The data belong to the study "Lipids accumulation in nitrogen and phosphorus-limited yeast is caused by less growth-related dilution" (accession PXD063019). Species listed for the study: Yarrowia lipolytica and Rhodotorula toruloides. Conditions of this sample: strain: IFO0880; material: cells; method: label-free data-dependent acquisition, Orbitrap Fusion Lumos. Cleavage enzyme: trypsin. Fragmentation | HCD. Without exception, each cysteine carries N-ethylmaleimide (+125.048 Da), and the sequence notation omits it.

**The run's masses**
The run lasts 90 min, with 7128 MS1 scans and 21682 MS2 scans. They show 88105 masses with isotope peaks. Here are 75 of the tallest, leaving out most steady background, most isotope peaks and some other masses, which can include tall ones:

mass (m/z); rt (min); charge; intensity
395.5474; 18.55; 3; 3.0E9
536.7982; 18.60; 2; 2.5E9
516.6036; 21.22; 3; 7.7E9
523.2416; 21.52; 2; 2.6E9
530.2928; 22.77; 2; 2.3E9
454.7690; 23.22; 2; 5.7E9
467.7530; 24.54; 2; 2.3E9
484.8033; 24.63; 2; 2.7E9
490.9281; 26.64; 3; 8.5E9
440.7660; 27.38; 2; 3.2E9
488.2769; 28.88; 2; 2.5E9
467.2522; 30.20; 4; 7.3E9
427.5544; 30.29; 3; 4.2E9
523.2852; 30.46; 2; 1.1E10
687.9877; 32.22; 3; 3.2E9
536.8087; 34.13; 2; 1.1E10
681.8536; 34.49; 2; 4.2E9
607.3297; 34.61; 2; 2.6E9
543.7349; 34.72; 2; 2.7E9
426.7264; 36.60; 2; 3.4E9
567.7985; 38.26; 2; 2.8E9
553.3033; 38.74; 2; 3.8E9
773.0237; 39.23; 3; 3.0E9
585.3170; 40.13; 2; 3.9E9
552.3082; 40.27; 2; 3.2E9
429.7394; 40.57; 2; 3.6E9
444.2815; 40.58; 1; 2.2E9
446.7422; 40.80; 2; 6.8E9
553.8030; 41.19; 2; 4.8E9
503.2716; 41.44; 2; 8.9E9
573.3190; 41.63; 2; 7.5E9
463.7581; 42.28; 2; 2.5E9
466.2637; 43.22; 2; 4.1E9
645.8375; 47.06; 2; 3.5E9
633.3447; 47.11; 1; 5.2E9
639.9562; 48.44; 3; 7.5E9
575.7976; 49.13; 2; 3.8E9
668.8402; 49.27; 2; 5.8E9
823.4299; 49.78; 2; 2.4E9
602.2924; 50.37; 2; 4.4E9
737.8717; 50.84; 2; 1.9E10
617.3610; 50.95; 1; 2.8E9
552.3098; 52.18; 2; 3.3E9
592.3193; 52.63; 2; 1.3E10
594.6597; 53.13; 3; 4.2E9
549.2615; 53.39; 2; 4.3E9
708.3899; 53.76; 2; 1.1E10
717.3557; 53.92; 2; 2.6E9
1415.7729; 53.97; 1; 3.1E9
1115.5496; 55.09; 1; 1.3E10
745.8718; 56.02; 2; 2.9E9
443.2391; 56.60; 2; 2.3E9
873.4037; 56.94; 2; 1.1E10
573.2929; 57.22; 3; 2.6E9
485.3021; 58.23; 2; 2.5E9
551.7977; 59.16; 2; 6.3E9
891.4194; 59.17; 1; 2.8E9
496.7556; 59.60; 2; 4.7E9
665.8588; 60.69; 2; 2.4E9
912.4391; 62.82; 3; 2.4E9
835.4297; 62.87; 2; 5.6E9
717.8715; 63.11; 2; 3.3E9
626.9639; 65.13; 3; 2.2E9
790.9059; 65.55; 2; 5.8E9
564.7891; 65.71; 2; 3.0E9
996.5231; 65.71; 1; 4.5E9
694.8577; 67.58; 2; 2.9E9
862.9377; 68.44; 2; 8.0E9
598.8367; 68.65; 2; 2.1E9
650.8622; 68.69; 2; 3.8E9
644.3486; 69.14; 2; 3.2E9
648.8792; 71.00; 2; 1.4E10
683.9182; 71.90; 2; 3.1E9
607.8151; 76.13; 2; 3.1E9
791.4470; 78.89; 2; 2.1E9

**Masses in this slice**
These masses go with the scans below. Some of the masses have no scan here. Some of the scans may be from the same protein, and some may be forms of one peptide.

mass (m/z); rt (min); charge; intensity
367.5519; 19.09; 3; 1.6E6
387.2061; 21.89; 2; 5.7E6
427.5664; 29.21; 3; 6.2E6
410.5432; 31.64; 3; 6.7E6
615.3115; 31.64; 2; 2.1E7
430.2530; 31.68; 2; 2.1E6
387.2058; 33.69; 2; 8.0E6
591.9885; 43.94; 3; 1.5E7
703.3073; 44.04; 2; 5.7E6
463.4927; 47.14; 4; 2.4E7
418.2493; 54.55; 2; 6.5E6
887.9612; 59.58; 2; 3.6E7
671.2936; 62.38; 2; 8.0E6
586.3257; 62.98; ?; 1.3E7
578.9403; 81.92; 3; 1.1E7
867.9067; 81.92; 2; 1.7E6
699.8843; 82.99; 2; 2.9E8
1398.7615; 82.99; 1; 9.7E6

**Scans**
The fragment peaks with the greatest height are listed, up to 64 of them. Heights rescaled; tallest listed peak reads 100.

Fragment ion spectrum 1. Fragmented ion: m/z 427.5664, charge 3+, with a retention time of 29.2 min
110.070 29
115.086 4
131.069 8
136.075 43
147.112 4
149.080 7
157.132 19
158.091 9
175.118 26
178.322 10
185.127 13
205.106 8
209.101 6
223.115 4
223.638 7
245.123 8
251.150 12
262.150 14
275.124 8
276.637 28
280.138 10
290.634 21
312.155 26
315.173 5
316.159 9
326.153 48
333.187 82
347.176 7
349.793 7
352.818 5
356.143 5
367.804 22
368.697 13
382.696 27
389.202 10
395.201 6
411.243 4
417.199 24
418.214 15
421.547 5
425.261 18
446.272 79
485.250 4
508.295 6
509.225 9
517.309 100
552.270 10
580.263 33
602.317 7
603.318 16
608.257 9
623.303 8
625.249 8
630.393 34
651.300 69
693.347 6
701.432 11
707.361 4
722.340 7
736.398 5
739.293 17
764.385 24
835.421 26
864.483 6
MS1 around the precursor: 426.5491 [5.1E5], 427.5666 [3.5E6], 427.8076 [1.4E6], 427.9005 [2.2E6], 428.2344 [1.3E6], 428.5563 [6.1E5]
Shortlist:
1. AAHHYALAIASR (almost certain)
Source protein: Proteophosphoglycan 5 (FGENESH: predicted gene_1.325, A0A0K3C4D8)
Marked peaks:
* 110.070 = imm. H
* 115.086 = a2
* 136.075 = imm. Y
* 157.132 = AL-28 internal
* 158.091 = y1-17
* 175.118 = y1
* 185.127 = AL internal
* 209.101 = b4^2
* 223.638 = y4^2
* 245.123 = y2-17
* 262.150 = y2
* 275.124 = HH internal
* 280.138 = b3
* 290.634 = b5^2
* 315.173 = y3-18
* 316.159 = y3-17
* 326.153 = b6^2
* 333.187 = y3
* 382.696 = b7^2
* 389.202 = a4
* 417.199 = b4
* 418.214 = b8^2
* 446.272 = y4
* 485.250 = HYAL internal
* 509.225 = AHHY internal
* 517.309 = y5
* 552.270 = a5
* 580.263 = b5
* 623.303 = a6
* 630.393 = y6
* 651.300 = b6
* 701.432 = y7
* 764.385 = b7
* 835.421 = b8
* 864.483 = y8

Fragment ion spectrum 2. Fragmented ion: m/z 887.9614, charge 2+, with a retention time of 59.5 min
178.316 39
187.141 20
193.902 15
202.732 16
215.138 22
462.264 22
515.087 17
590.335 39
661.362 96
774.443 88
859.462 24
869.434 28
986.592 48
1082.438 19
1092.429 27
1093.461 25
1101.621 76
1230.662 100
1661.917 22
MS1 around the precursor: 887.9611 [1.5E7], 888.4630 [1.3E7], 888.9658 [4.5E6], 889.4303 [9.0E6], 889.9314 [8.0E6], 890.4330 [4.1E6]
Shortlist:
1. LTDSQEDVLLAQSVTR (almost certain)
Source protein: Proteophosphoglycan 5 (FGENESH: predicted gene_1.325, A0A0K3C4D8)
Marked peaks:
* 187.141 = a2
* 215.138 = b2
* 462.264 = y4
* 661.362 = y6
* 774.443 = y7
* 986.592 = y9
* 1101.621 = y10
* 1230.662 = y11

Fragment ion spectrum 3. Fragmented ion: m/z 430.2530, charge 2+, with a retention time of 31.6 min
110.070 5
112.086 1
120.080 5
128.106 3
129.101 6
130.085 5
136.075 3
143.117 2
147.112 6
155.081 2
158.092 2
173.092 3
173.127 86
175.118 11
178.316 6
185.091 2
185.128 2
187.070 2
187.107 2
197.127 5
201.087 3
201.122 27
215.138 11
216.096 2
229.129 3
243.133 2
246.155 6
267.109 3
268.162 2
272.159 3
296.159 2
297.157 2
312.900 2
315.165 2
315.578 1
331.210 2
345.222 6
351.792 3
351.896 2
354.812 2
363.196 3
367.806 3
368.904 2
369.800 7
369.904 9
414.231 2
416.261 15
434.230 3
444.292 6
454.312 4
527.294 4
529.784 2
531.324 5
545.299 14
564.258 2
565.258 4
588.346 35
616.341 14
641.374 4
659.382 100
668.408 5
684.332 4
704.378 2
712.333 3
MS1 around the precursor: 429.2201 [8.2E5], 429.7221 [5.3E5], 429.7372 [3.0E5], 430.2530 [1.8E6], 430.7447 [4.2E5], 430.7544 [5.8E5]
Shortlist:
1. SLAGSVVAR (almost certain)
Source protein: Proteophosphoglycan 5 (FGENESH: predicted gene_1.325, A0A0K3C4D8)
Marked peaks:
* 112.086 = imm. R-17
* 158.092 = y1-17
* 173.127 = a2
* 175.118 = y1
* 185.128 = LA internal
* 187.107 = SV internal
* 201.122 = b2
* 216.096 = AGS internal
* 229.129 = y2-17
* 246.155 = y2
* 272.159 = b3
* 315.165 = AGSV internal
* 345.222 = y3
* 444.292 = y4
* 531.324 = y5
* 588.346 = y6
* 641.374 = y7-18
* 659.382 = y7

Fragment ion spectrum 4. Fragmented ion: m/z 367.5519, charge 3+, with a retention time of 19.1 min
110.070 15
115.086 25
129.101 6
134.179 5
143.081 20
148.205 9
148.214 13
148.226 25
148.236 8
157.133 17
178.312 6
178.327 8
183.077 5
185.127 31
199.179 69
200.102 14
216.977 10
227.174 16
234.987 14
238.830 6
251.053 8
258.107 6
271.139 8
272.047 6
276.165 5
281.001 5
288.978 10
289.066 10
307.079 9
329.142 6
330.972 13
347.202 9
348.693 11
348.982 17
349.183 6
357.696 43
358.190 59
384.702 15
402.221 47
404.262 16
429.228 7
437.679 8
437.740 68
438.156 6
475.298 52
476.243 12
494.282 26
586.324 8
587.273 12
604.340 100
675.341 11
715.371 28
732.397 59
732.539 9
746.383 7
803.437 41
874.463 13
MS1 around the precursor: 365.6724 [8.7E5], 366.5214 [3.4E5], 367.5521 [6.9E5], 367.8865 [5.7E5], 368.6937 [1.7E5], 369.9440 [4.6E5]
Shortlist:
1. ILAAQEATRK (almost certain)
Source protein: RNA helicase (RHTO0S_03e12684g, A0A061ANK5)
Marked peaks:
* 115.086 = AA-28 internal
* 129.101 = y1-18
* 143.081 = AA internal
* 157.133 = LA-28 internal
* 185.127 = LA internal
* 199.179 = a2
* 200.102 = AQ internal
* 227.174 = b2
* 258.107 = QE internal
* 271.139 = AAQ internal
* 329.142 = AQE internal
* 357.696 = y6-18^2
* 358.190 = y6-17^2
* 402.221 = y7^2
* 404.262 = y3
* 429.228 = y8-17^2
* 437.740 = y8^2
* 475.298 = y4
* 494.282 = y9^2
* 586.324 = y5-18
* 604.340 = y5
* 715.371 = y6-17
* 732.397 = y6
* 803.437 = y7
* 874.463 = y8

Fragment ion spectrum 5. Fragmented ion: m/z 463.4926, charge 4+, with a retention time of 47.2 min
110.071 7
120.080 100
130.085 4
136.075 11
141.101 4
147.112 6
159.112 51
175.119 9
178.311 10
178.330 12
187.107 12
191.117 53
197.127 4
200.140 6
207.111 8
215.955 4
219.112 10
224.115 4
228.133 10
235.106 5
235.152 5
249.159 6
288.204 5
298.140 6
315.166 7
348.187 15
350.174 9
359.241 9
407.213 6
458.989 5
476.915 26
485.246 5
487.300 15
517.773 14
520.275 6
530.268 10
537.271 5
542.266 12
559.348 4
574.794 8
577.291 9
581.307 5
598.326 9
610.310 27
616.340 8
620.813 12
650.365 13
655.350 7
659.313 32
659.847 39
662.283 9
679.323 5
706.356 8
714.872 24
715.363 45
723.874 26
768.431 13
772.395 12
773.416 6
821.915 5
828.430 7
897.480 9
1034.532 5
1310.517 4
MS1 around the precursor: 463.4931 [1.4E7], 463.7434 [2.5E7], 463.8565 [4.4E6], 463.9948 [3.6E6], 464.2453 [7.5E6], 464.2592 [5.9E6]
Shortlist:
1. AFSVQVANHELLGHGSGK (almost certain)
Source protein: dipeptidyl-peptidase III (FGENESH: predicted gene_18.100, A0A0K3CRE9)
Marked peaks:
* 110.071 = imm. H
* 120.080 = imm. F
* 130.085 = y1-17
* 147.112 = y1
* 187.107 = y2-17
* 191.117 = a2
* 200.140 = VQ-28 internal
* 207.111 = FS-28 internal
* 219.112 = b2
* 228.133 = VQ internal
* 235.106 = FS internal
* 315.166 = SVQ internal
* 348.187 = y4
* 407.213 = y12^3
* 458.989 = p-18^4
* 485.246 = y5
* 517.773 = y10^2
* 542.266 = y6
* 574.794 = y11^2
* 610.310 = y12^2
* 655.350 = y7
* 659.847 = y13^2
* 714.872 = y14-18^2
* 715.363 = y14-17^2
* 723.874 = y14^2
* 768.431 = y8
* 772.395 = b15-17^2
* 773.416 = y15^2
* 897.480 = y9
* 1034.532 = y10

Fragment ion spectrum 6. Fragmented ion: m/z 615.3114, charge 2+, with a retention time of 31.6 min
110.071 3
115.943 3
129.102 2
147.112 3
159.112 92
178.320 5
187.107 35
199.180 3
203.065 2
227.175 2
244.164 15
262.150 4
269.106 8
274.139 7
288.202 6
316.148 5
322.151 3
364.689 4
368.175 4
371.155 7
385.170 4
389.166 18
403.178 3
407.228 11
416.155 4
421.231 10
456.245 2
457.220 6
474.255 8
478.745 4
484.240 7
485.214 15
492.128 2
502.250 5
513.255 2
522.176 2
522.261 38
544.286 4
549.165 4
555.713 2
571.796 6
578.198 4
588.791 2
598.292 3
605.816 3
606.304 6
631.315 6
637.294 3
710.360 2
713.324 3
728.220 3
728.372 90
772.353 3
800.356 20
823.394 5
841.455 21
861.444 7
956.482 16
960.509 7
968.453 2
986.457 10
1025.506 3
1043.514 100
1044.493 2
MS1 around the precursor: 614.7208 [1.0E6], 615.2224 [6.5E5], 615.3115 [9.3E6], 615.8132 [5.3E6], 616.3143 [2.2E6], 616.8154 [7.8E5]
Shortlist:
1. SVSDLPSHYPK (almost certain)
Source protein: dipeptidyl-peptidase III (FGENESH: predicted gene_18.100, A0A0K3CRE9)
Marked peaks:
* 110.071 = imm. H
* 129.102 = y1-18
* 147.112 = y1
* 159.112 = a2
* 187.107 = b2
* 203.065 = SD internal
* 244.164 = y2
* 274.139 = b3
* 316.148 = SDL internal
* 322.151 = PSH internal
* 364.689 = y6^2
* 371.155 = b4-18
* 389.166 = b4
* 407.228 = y3
* 421.231 = y7^2
* 474.255 = a5
* 478.745 = y8^2
* 484.240 = b5-18
* 485.214 = PSHY internal
* 502.250 = b5
* 513.255 = y9-18^2
* 522.261 = y9^2
* 544.286 = y4
* 571.796 = y10^2
* 606.304 = p-18^2
* 631.315 = y5
* 710.360 = y6-18
* 728.372 = y6
* 823.394 = b8
* 841.455 = y7
* 956.482 = y8
* 968.453 = b9-18
* 986.457 = b9
* 1025.506 = y9-18
* 1043.514 = y9

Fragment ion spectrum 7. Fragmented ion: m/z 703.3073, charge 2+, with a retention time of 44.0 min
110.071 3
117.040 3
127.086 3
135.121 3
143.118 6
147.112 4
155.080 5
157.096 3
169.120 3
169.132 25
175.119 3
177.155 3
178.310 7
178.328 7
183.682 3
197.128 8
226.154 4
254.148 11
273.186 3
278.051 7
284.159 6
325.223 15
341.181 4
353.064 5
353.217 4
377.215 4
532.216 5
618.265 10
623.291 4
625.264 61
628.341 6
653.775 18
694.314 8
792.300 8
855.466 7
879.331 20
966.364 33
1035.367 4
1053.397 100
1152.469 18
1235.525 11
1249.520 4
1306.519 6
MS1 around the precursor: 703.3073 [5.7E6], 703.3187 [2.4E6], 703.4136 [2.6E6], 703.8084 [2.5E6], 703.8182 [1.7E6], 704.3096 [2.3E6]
Shortlist:
1. VGPVSSSMEECR (almost certain)
Source protein: dipeptidyl-peptidase III (FGENESH: predicted gene_18.100, A0A0K3CRE9)
Marked peaks:
* 127.086 = GP-28 internal
* 155.080 = GP internal
* 157.096 = b2
* 169.132 = PV-28 internal
* 175.119 = y1
* 197.128 = PV internal
* 226.154 = a3
* 254.148 = b3
* 284.159 = PVS internal
* 325.223 = a4
* 341.181 = GPVS internal
* 353.217 = b4
* 532.216 = y3
* 625.264 = y10^2
* 653.775 = y11^2
* 792.300 = y5
* 879.331 = y6
* 966.364 = y7
* 1053.397 = y8
* 1152.469 = y9
* 1249.520 = y10
* 1306.519 = y11

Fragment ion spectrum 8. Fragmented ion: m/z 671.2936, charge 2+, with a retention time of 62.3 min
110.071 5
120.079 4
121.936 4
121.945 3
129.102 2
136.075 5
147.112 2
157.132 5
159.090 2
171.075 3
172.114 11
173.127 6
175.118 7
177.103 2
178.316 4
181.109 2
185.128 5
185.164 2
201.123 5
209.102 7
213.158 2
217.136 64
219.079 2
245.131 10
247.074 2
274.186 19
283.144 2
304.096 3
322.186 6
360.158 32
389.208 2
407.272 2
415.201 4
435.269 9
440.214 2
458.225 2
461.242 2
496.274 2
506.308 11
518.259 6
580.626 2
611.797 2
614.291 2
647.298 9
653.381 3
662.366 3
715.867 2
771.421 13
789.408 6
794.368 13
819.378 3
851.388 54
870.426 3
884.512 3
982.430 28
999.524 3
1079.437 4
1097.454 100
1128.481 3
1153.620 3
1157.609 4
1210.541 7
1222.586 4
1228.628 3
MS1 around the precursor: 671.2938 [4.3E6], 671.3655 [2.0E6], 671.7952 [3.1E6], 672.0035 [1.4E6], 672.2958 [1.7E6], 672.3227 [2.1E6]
Shortlist:
1. MIDMGFEEDVR (almost certain)
Source protein: RNA helicase (RHTO0S_03e12684g, A0A061ANK5)
Marked peaks:
* 120.079 = imm. F
* 175.118 = y1
* 217.136 = a2
* 219.079 = DM-28 internal
* 245.131 = b2
* 247.074 = DM internal
* 274.186 = y2
* 304.096 = DMG internal
* 360.158 = b3
* 389.208 = y3
* 518.259 = y4
* 647.298 = y5
* 794.368 = y6
* 851.388 = y7
* 982.430 = y8
* 1079.437 = y9-18
* 1097.454 = y9
* 1210.541 = y10

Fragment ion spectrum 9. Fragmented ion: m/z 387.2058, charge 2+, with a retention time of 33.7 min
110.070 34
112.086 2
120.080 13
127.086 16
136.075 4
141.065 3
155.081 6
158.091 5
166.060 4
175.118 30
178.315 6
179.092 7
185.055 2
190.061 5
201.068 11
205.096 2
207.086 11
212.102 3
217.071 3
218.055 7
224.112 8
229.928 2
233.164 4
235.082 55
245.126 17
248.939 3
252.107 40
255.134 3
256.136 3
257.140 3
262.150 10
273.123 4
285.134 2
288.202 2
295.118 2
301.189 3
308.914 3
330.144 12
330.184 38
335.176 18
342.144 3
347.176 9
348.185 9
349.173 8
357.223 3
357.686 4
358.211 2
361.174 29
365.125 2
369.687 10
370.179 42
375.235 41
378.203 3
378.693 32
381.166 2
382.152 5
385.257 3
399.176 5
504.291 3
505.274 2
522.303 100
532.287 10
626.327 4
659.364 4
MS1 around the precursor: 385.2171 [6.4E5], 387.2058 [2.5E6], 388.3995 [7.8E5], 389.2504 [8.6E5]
Shortlist:
1. GGHFSIR (highly likely)
Source protein: Glycoside hydrolase family 15 protein (Rt10032_c03g1531, A0A511KDN3)
Marked peaks:
* 110.070 = imm. H
* 112.086 = imm. R-17
* 120.080 = imm. F
* 158.091 = y1-17
* 175.118 = y1
* 224.112 = a3
* 252.107 = b3
* 257.140 = HF-28 internal
* 285.134 = HF internal
* 288.202 = y2
* 330.184 = y5^2
* 357.223 = y3-18
* 358.211 = y3-17
* 375.235 = y3
* 378.203 = p-18^2
* 378.693 = p-17^2
* 381.166 = b4-18
* 399.176 = b4
* 504.291 = y4-18
* 505.274 = y4-17
* 522.303 = y4
* 659.364 = y5

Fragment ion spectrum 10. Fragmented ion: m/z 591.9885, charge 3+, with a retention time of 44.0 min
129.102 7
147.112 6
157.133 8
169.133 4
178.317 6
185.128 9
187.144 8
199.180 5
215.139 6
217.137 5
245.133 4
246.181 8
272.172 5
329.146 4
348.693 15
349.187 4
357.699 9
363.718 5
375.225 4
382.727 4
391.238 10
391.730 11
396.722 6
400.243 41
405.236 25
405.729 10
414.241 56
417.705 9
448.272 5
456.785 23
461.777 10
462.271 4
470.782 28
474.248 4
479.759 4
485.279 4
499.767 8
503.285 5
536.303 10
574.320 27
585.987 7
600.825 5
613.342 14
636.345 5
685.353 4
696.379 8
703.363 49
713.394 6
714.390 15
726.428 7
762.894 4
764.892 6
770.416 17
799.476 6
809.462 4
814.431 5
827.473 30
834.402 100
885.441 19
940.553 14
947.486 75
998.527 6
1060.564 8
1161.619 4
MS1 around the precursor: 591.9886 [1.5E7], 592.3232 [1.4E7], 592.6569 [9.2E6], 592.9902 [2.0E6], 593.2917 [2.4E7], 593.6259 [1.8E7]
Shortlist:
1. KREAQTLLMEAQEVK (almost certain)
Source protein: RNA helicase (RHTO0S_03e12684g, A0A061ANK5)
Marked peaks:
* 129.102 = y1-18
* 147.112 = y1
* 187.144 = TL-28 internal
* 215.139 = TL internal
* 217.137 = LM-28 internal
* 245.133 = LM internal
* 246.181 = y2
* 329.146 = EAQ internal
* 348.693 = b6-18^2
* 349.187 = b6-17^2
* 357.699 = b6^2
* 375.225 = y3
* 405.236 = b7-18^2
* 405.729 = b7-17^2
* 414.241 = b3
* 417.705 = y7^2
* 461.777 = b8-18^2
* 462.271 = b8-17^2
* 470.782 = b8^2
* 474.248 = y8^2
* 485.279 = b4
* 503.285 = y4
* 536.303 = b9^2
* 574.320 = y5
* 585.987 = p-18^3
* 600.825 = b10^2
* 613.342 = b5
* 636.345 = b11^2
* 685.353 = y6-18
* 696.379 = b6-18
* 703.363 = y6
* 714.390 = b6
* 764.892 = b13^2
* 799.476 = a7
* 809.462 = b7-18
* 814.431 = b14^2
* 827.473 = b7
* 834.402 = y7
* 940.553 = b8
* 947.486 = y8
* 1060.564 = y9
* 1161.619 = y10
Likely interfering peptide: ALIDGPSTGVPR (2+, m/z 591.83): b2 185.128, y2 272.172, y7 713.394, y8 770.416, y9 885.441, y10 998.527

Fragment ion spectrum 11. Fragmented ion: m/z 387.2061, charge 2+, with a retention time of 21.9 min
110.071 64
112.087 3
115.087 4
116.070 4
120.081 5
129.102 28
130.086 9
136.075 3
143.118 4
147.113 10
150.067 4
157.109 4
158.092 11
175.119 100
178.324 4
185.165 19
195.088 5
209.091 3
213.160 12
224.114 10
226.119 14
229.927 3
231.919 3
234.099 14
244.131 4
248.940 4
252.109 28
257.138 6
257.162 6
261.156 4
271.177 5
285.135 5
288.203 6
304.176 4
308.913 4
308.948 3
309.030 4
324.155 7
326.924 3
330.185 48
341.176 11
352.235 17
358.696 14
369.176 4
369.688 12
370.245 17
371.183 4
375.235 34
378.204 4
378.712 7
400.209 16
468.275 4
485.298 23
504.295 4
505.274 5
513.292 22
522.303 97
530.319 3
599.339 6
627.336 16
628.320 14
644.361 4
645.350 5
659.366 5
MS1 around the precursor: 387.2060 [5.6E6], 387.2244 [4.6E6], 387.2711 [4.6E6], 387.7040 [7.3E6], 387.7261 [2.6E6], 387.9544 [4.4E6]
Same precursor as scan 9, but 12 min earlier. Shared peaks include that scan's b3, y1, y2, y3, y4, y5 and y5^2.
Shortlist:
1. GGHFSIR (almost certain)
Source protein: Glycoside hydrolase family 15 protein (Rt10032_c03g1531, A0A511KDN3)
Marked peaks:
* 110.071 = imm. H
* 112.087 = imm. R-17
* 120.081 = imm. F
* 157.109 = y1-18
* 158.092 = y1-17
* 175.119 = y1
* 195.088 = GH internal
* 224.114 = a3
* 234.099 = b3-18
* 252.109 = b3
* 257.138 = HF-28 internal
* 271.177 = y2-17
* 285.135 = HF internal
* 288.203 = y2
* 330.185 = y5^2
* 358.696 = y6^2
* 375.235 = y3
* 378.204 = p-18^2
* 504.295 = y4-18
* 505.274 = y4-17
* 522.303 = y4
* 659.366 = y5

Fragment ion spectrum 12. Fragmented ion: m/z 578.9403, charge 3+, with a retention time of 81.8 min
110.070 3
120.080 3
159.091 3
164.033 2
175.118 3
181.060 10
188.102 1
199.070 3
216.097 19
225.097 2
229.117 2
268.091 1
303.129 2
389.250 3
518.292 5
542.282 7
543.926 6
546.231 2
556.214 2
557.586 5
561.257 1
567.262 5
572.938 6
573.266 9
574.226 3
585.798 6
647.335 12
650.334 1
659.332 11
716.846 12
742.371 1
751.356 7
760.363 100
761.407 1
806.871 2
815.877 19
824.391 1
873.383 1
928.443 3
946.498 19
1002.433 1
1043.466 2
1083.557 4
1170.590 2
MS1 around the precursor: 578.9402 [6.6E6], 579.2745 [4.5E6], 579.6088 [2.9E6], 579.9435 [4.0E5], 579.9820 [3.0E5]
Shortlist:
1. SQSDFSHWLEETLR (almost certain)
Source protein: Proteophosphoglycan 5 (FGENESH: predicted gene_1.325, A0A0K3C4D8)
Marked peaks:
* 110.070 = imm. H
* 120.080 = imm. F
* 159.091 = imm. W
* 175.118 = y1
* 188.102 = a2
* 199.070 = b2-17
* 216.097 = b2
* 225.097 = SH internal
* 303.129 = b3
* 389.250 = y3
* 518.292 = y4
* 542.282 = y8^2
* 572.938 = p-18^3
* 573.266 = p-17^3
* 585.798 = y9^2
* 647.335 = y5
* 659.332 = y10^2
* 716.846 = y11^2
* 751.356 = y12-18^2
* 760.363 = y12^2
* 815.877 = y13-17^2
* 824.391 = y13^2
* 946.498 = y7
* 1083.557 = y8
* 1170.590 = y9

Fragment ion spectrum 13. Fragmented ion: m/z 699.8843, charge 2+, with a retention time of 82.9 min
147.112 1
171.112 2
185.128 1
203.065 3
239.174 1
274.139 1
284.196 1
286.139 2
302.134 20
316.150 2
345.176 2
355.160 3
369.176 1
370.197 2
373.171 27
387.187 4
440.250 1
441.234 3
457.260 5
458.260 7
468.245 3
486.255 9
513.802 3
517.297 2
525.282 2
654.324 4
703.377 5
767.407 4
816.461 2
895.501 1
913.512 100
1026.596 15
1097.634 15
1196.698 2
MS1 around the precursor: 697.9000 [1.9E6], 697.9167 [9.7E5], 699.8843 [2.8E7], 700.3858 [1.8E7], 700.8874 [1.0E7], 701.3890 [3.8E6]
Shortlist:
1. SDVALPLWQELK (almost certain)
Source protein: dipeptidyl-peptidase III (FGENESH: predicted gene_18.100, A0A0K3CRE9)
Marked peaks:
* 147.112 = y1
* 171.112 = VA internal
* 185.128 = AL internal
* 203.065 = b2
* 274.139 = a3
* 284.196 = VAL internal
* 286.139 = DVA internal
* 302.134 = b3
* 345.176 = a4
* 355.160 = b4-18
* 373.171 = b4
* 457.260 = y7^2
* 458.260 = a5
* 468.245 = b5-18
* 486.255 = b5
* 513.802 = y8^2
* 517.297 = y4
* 525.282 = PLWQ internal
* 654.324 = PLWQE internal
* 703.377 = y5
* 767.407 = PLWQEL internal
* 816.461 = y6
* 895.501 = y7-18
* 913.512 = y7
* 1026.596 = y8
* 1097.634 = y9
* 1196.698 = y10

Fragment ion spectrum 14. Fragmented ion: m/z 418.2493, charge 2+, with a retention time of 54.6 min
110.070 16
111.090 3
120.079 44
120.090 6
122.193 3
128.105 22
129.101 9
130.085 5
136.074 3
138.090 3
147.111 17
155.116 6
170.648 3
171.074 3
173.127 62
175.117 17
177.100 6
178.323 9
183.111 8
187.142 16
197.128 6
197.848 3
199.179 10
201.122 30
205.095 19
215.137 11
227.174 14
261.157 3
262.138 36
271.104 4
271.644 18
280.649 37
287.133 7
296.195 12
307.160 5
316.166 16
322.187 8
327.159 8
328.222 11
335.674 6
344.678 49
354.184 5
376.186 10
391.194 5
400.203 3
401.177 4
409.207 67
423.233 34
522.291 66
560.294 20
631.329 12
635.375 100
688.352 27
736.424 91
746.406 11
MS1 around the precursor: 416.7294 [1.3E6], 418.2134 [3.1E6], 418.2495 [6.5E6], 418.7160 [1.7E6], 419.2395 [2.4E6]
Shortlist:
1. VTILFDK (almost certain)
Source protein: Polyadenylate-binding protein 2 (Rt10032_c08g3493, A0A511KHY1)
Marked peaks:
* 120.079 = imm. F
* 129.101 = y1-18
* 130.085 = y1-17
* 147.111 = y1
* 173.127 = a2
* 183.111 = b2-18
* 187.142 = TI-28 internal
* 197.128 = TI-18 internal
* 199.179 = IL-28 internal
* 201.122 = b2
* 215.137 = TI internal
* 227.174 = IL internal
* 261.157 = LF internal
* 262.138 = y2
* 296.195 = b3-18
* 328.222 = TIL internal
* 376.186 = LFD internal
* 391.194 = y3-18
* 409.207 = y3
* 522.291 = y4
* 635.375 = y5
* 736.424 = y6

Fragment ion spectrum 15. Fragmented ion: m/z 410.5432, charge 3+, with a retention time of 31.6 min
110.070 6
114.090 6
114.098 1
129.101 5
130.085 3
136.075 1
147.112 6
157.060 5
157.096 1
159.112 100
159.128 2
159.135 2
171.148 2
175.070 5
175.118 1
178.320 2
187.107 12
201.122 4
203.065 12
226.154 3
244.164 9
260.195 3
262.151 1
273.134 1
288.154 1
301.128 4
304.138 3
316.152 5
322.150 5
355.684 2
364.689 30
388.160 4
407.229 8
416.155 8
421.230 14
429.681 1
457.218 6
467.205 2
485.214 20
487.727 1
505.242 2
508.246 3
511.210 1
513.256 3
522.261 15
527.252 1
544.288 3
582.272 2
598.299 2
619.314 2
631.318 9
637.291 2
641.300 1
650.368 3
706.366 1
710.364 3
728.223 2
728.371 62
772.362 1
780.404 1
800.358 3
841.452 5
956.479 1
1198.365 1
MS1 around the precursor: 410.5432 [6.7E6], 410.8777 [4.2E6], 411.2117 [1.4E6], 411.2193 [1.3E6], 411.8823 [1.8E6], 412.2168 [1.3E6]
Same neutral mass as scan 6, in a different charge state and at about the same time. Shared peaks include that scan's y4, y5, y6, y6^2, y7, y7^2, y8 and y9^2.
Shortlist:
1. SVSDLPSHYPK (almost certain)
Source protein: dipeptidyl-peptidase III (FGENESH: predicted gene_18.100, A0A0K3CRE9)
Marked peaks:
* 110.070 = imm. H
* 129.101 = y1-18
* 130.085 = y1-17
* 136.075 = imm. Y
* 147.112 = y1
* 159.112 = a2
* 175.070 = SD-28 internal
* 187.107 = b2
* 203.065 = SD internal
* 226.154 = y2-18
* 244.164 = y2
* 273.134 = HY-28 internal
* 301.128 = HY internal
* 304.138 = PSH-18 internal
* 322.150 = PSH internal
* 355.684 = y6-18^2
* 364.689 = y6^2
* 388.160 = SHY internal
* 407.229 = y3
* 421.230 = y7^2
* 485.214 = PSHY internal
* 513.256 = y9-18^2
* 522.261 = y9^2
* 527.252 = y4-17
* 544.288 = y4
* 631.318 = y5
* 710.364 = y6-18
* 728.371 = y6
* 841.452 = y7
* 956.479 = y8

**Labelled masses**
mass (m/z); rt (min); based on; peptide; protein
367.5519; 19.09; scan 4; ILAAQEATRK; RNA helicase (A0A061ANK5)
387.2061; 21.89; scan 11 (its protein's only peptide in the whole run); GGHFSIR; Glycoside hydrolase family 15 protein (A0A511KDN3) (rests on one peptide)
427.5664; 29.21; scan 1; AAHHYALAIASR; Proteophosphoglycan 5 (A0A0K3C4D8)
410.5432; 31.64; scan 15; SVSDLPSHYPK; dipeptidyl-peptidase III (A0A0K3CRE9)
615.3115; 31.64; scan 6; SVSDLPSHYPK; dipeptidyl-peptidase III (A0A0K3CRE9)
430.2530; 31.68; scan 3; SLAGSVVAR; Proteophosphoglycan 5 (A0A0K3C4D8)
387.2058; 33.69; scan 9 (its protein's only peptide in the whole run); GGHFSIR; Glycoside hydrolase family 15 protein (A0A511KDN3) (rests on one peptide)
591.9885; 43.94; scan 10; KREAQTLLMEAQEVK; RNA helicase (A0A061ANK5)
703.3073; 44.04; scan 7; VGPVSSSMEECR; dipeptidyl-peptidase III (A0A0K3CRE9)
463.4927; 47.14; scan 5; AFSVQVANHELLGHGSGK; dipeptidyl-peptidase III (A0A0K3CRE9)
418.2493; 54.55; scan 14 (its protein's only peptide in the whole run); VTILFDK; Polyadenylate-binding protein 2 (A0A511KHY1) (rests on one peptide)
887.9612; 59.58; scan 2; LTDSQEDVLLAQSVTR; Proteophosphoglycan 5 (A0A0K3C4D8)
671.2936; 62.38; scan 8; MIDMGFEEDVR; RNA helicase (A0A061ANK5)
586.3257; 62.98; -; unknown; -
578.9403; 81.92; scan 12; SQSDFSHWLEETLR; Proteophosphoglycan 5 (A0A0K3C4D8)
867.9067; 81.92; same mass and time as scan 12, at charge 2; SQSDFSHWLEETLR; Proteophosphoglycan 5 (A0A0K3C4D8)
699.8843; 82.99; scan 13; SDVALPLWQELK; dipeptidyl-peptidase III (A0A0K3CRE9)
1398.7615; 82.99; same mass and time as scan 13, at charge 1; SDVALPLWQELK; dipeptidyl-peptidase III (A0A0K3CRE9)

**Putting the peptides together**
- Scans 1, 2, 3 and 12: 4 peptides of Proteophosphoglycan 5 (FGENESH: predicted gene_1.325, A0A0K3C4D8). These scans cover residues 58-66, 193-222 and 653-664 of its 876 residues.
- Scans 4, 8 and 10: 3 peptides of RNA helicase (RHTO0S_03e12684g, A0A061ANK5). These scans cover residues 97-111, 134-143 and 368-378 of its 637 residues.
- Scans 5, 6, 7, 13 and 15: 4 peptides of dipeptidyl-peptidase III (FGENESH: predicted gene_18.100, A0A0K3CRE9). These scans cover residues 192-203, 273-283, 528-545 and 585-596 of its 790 residues.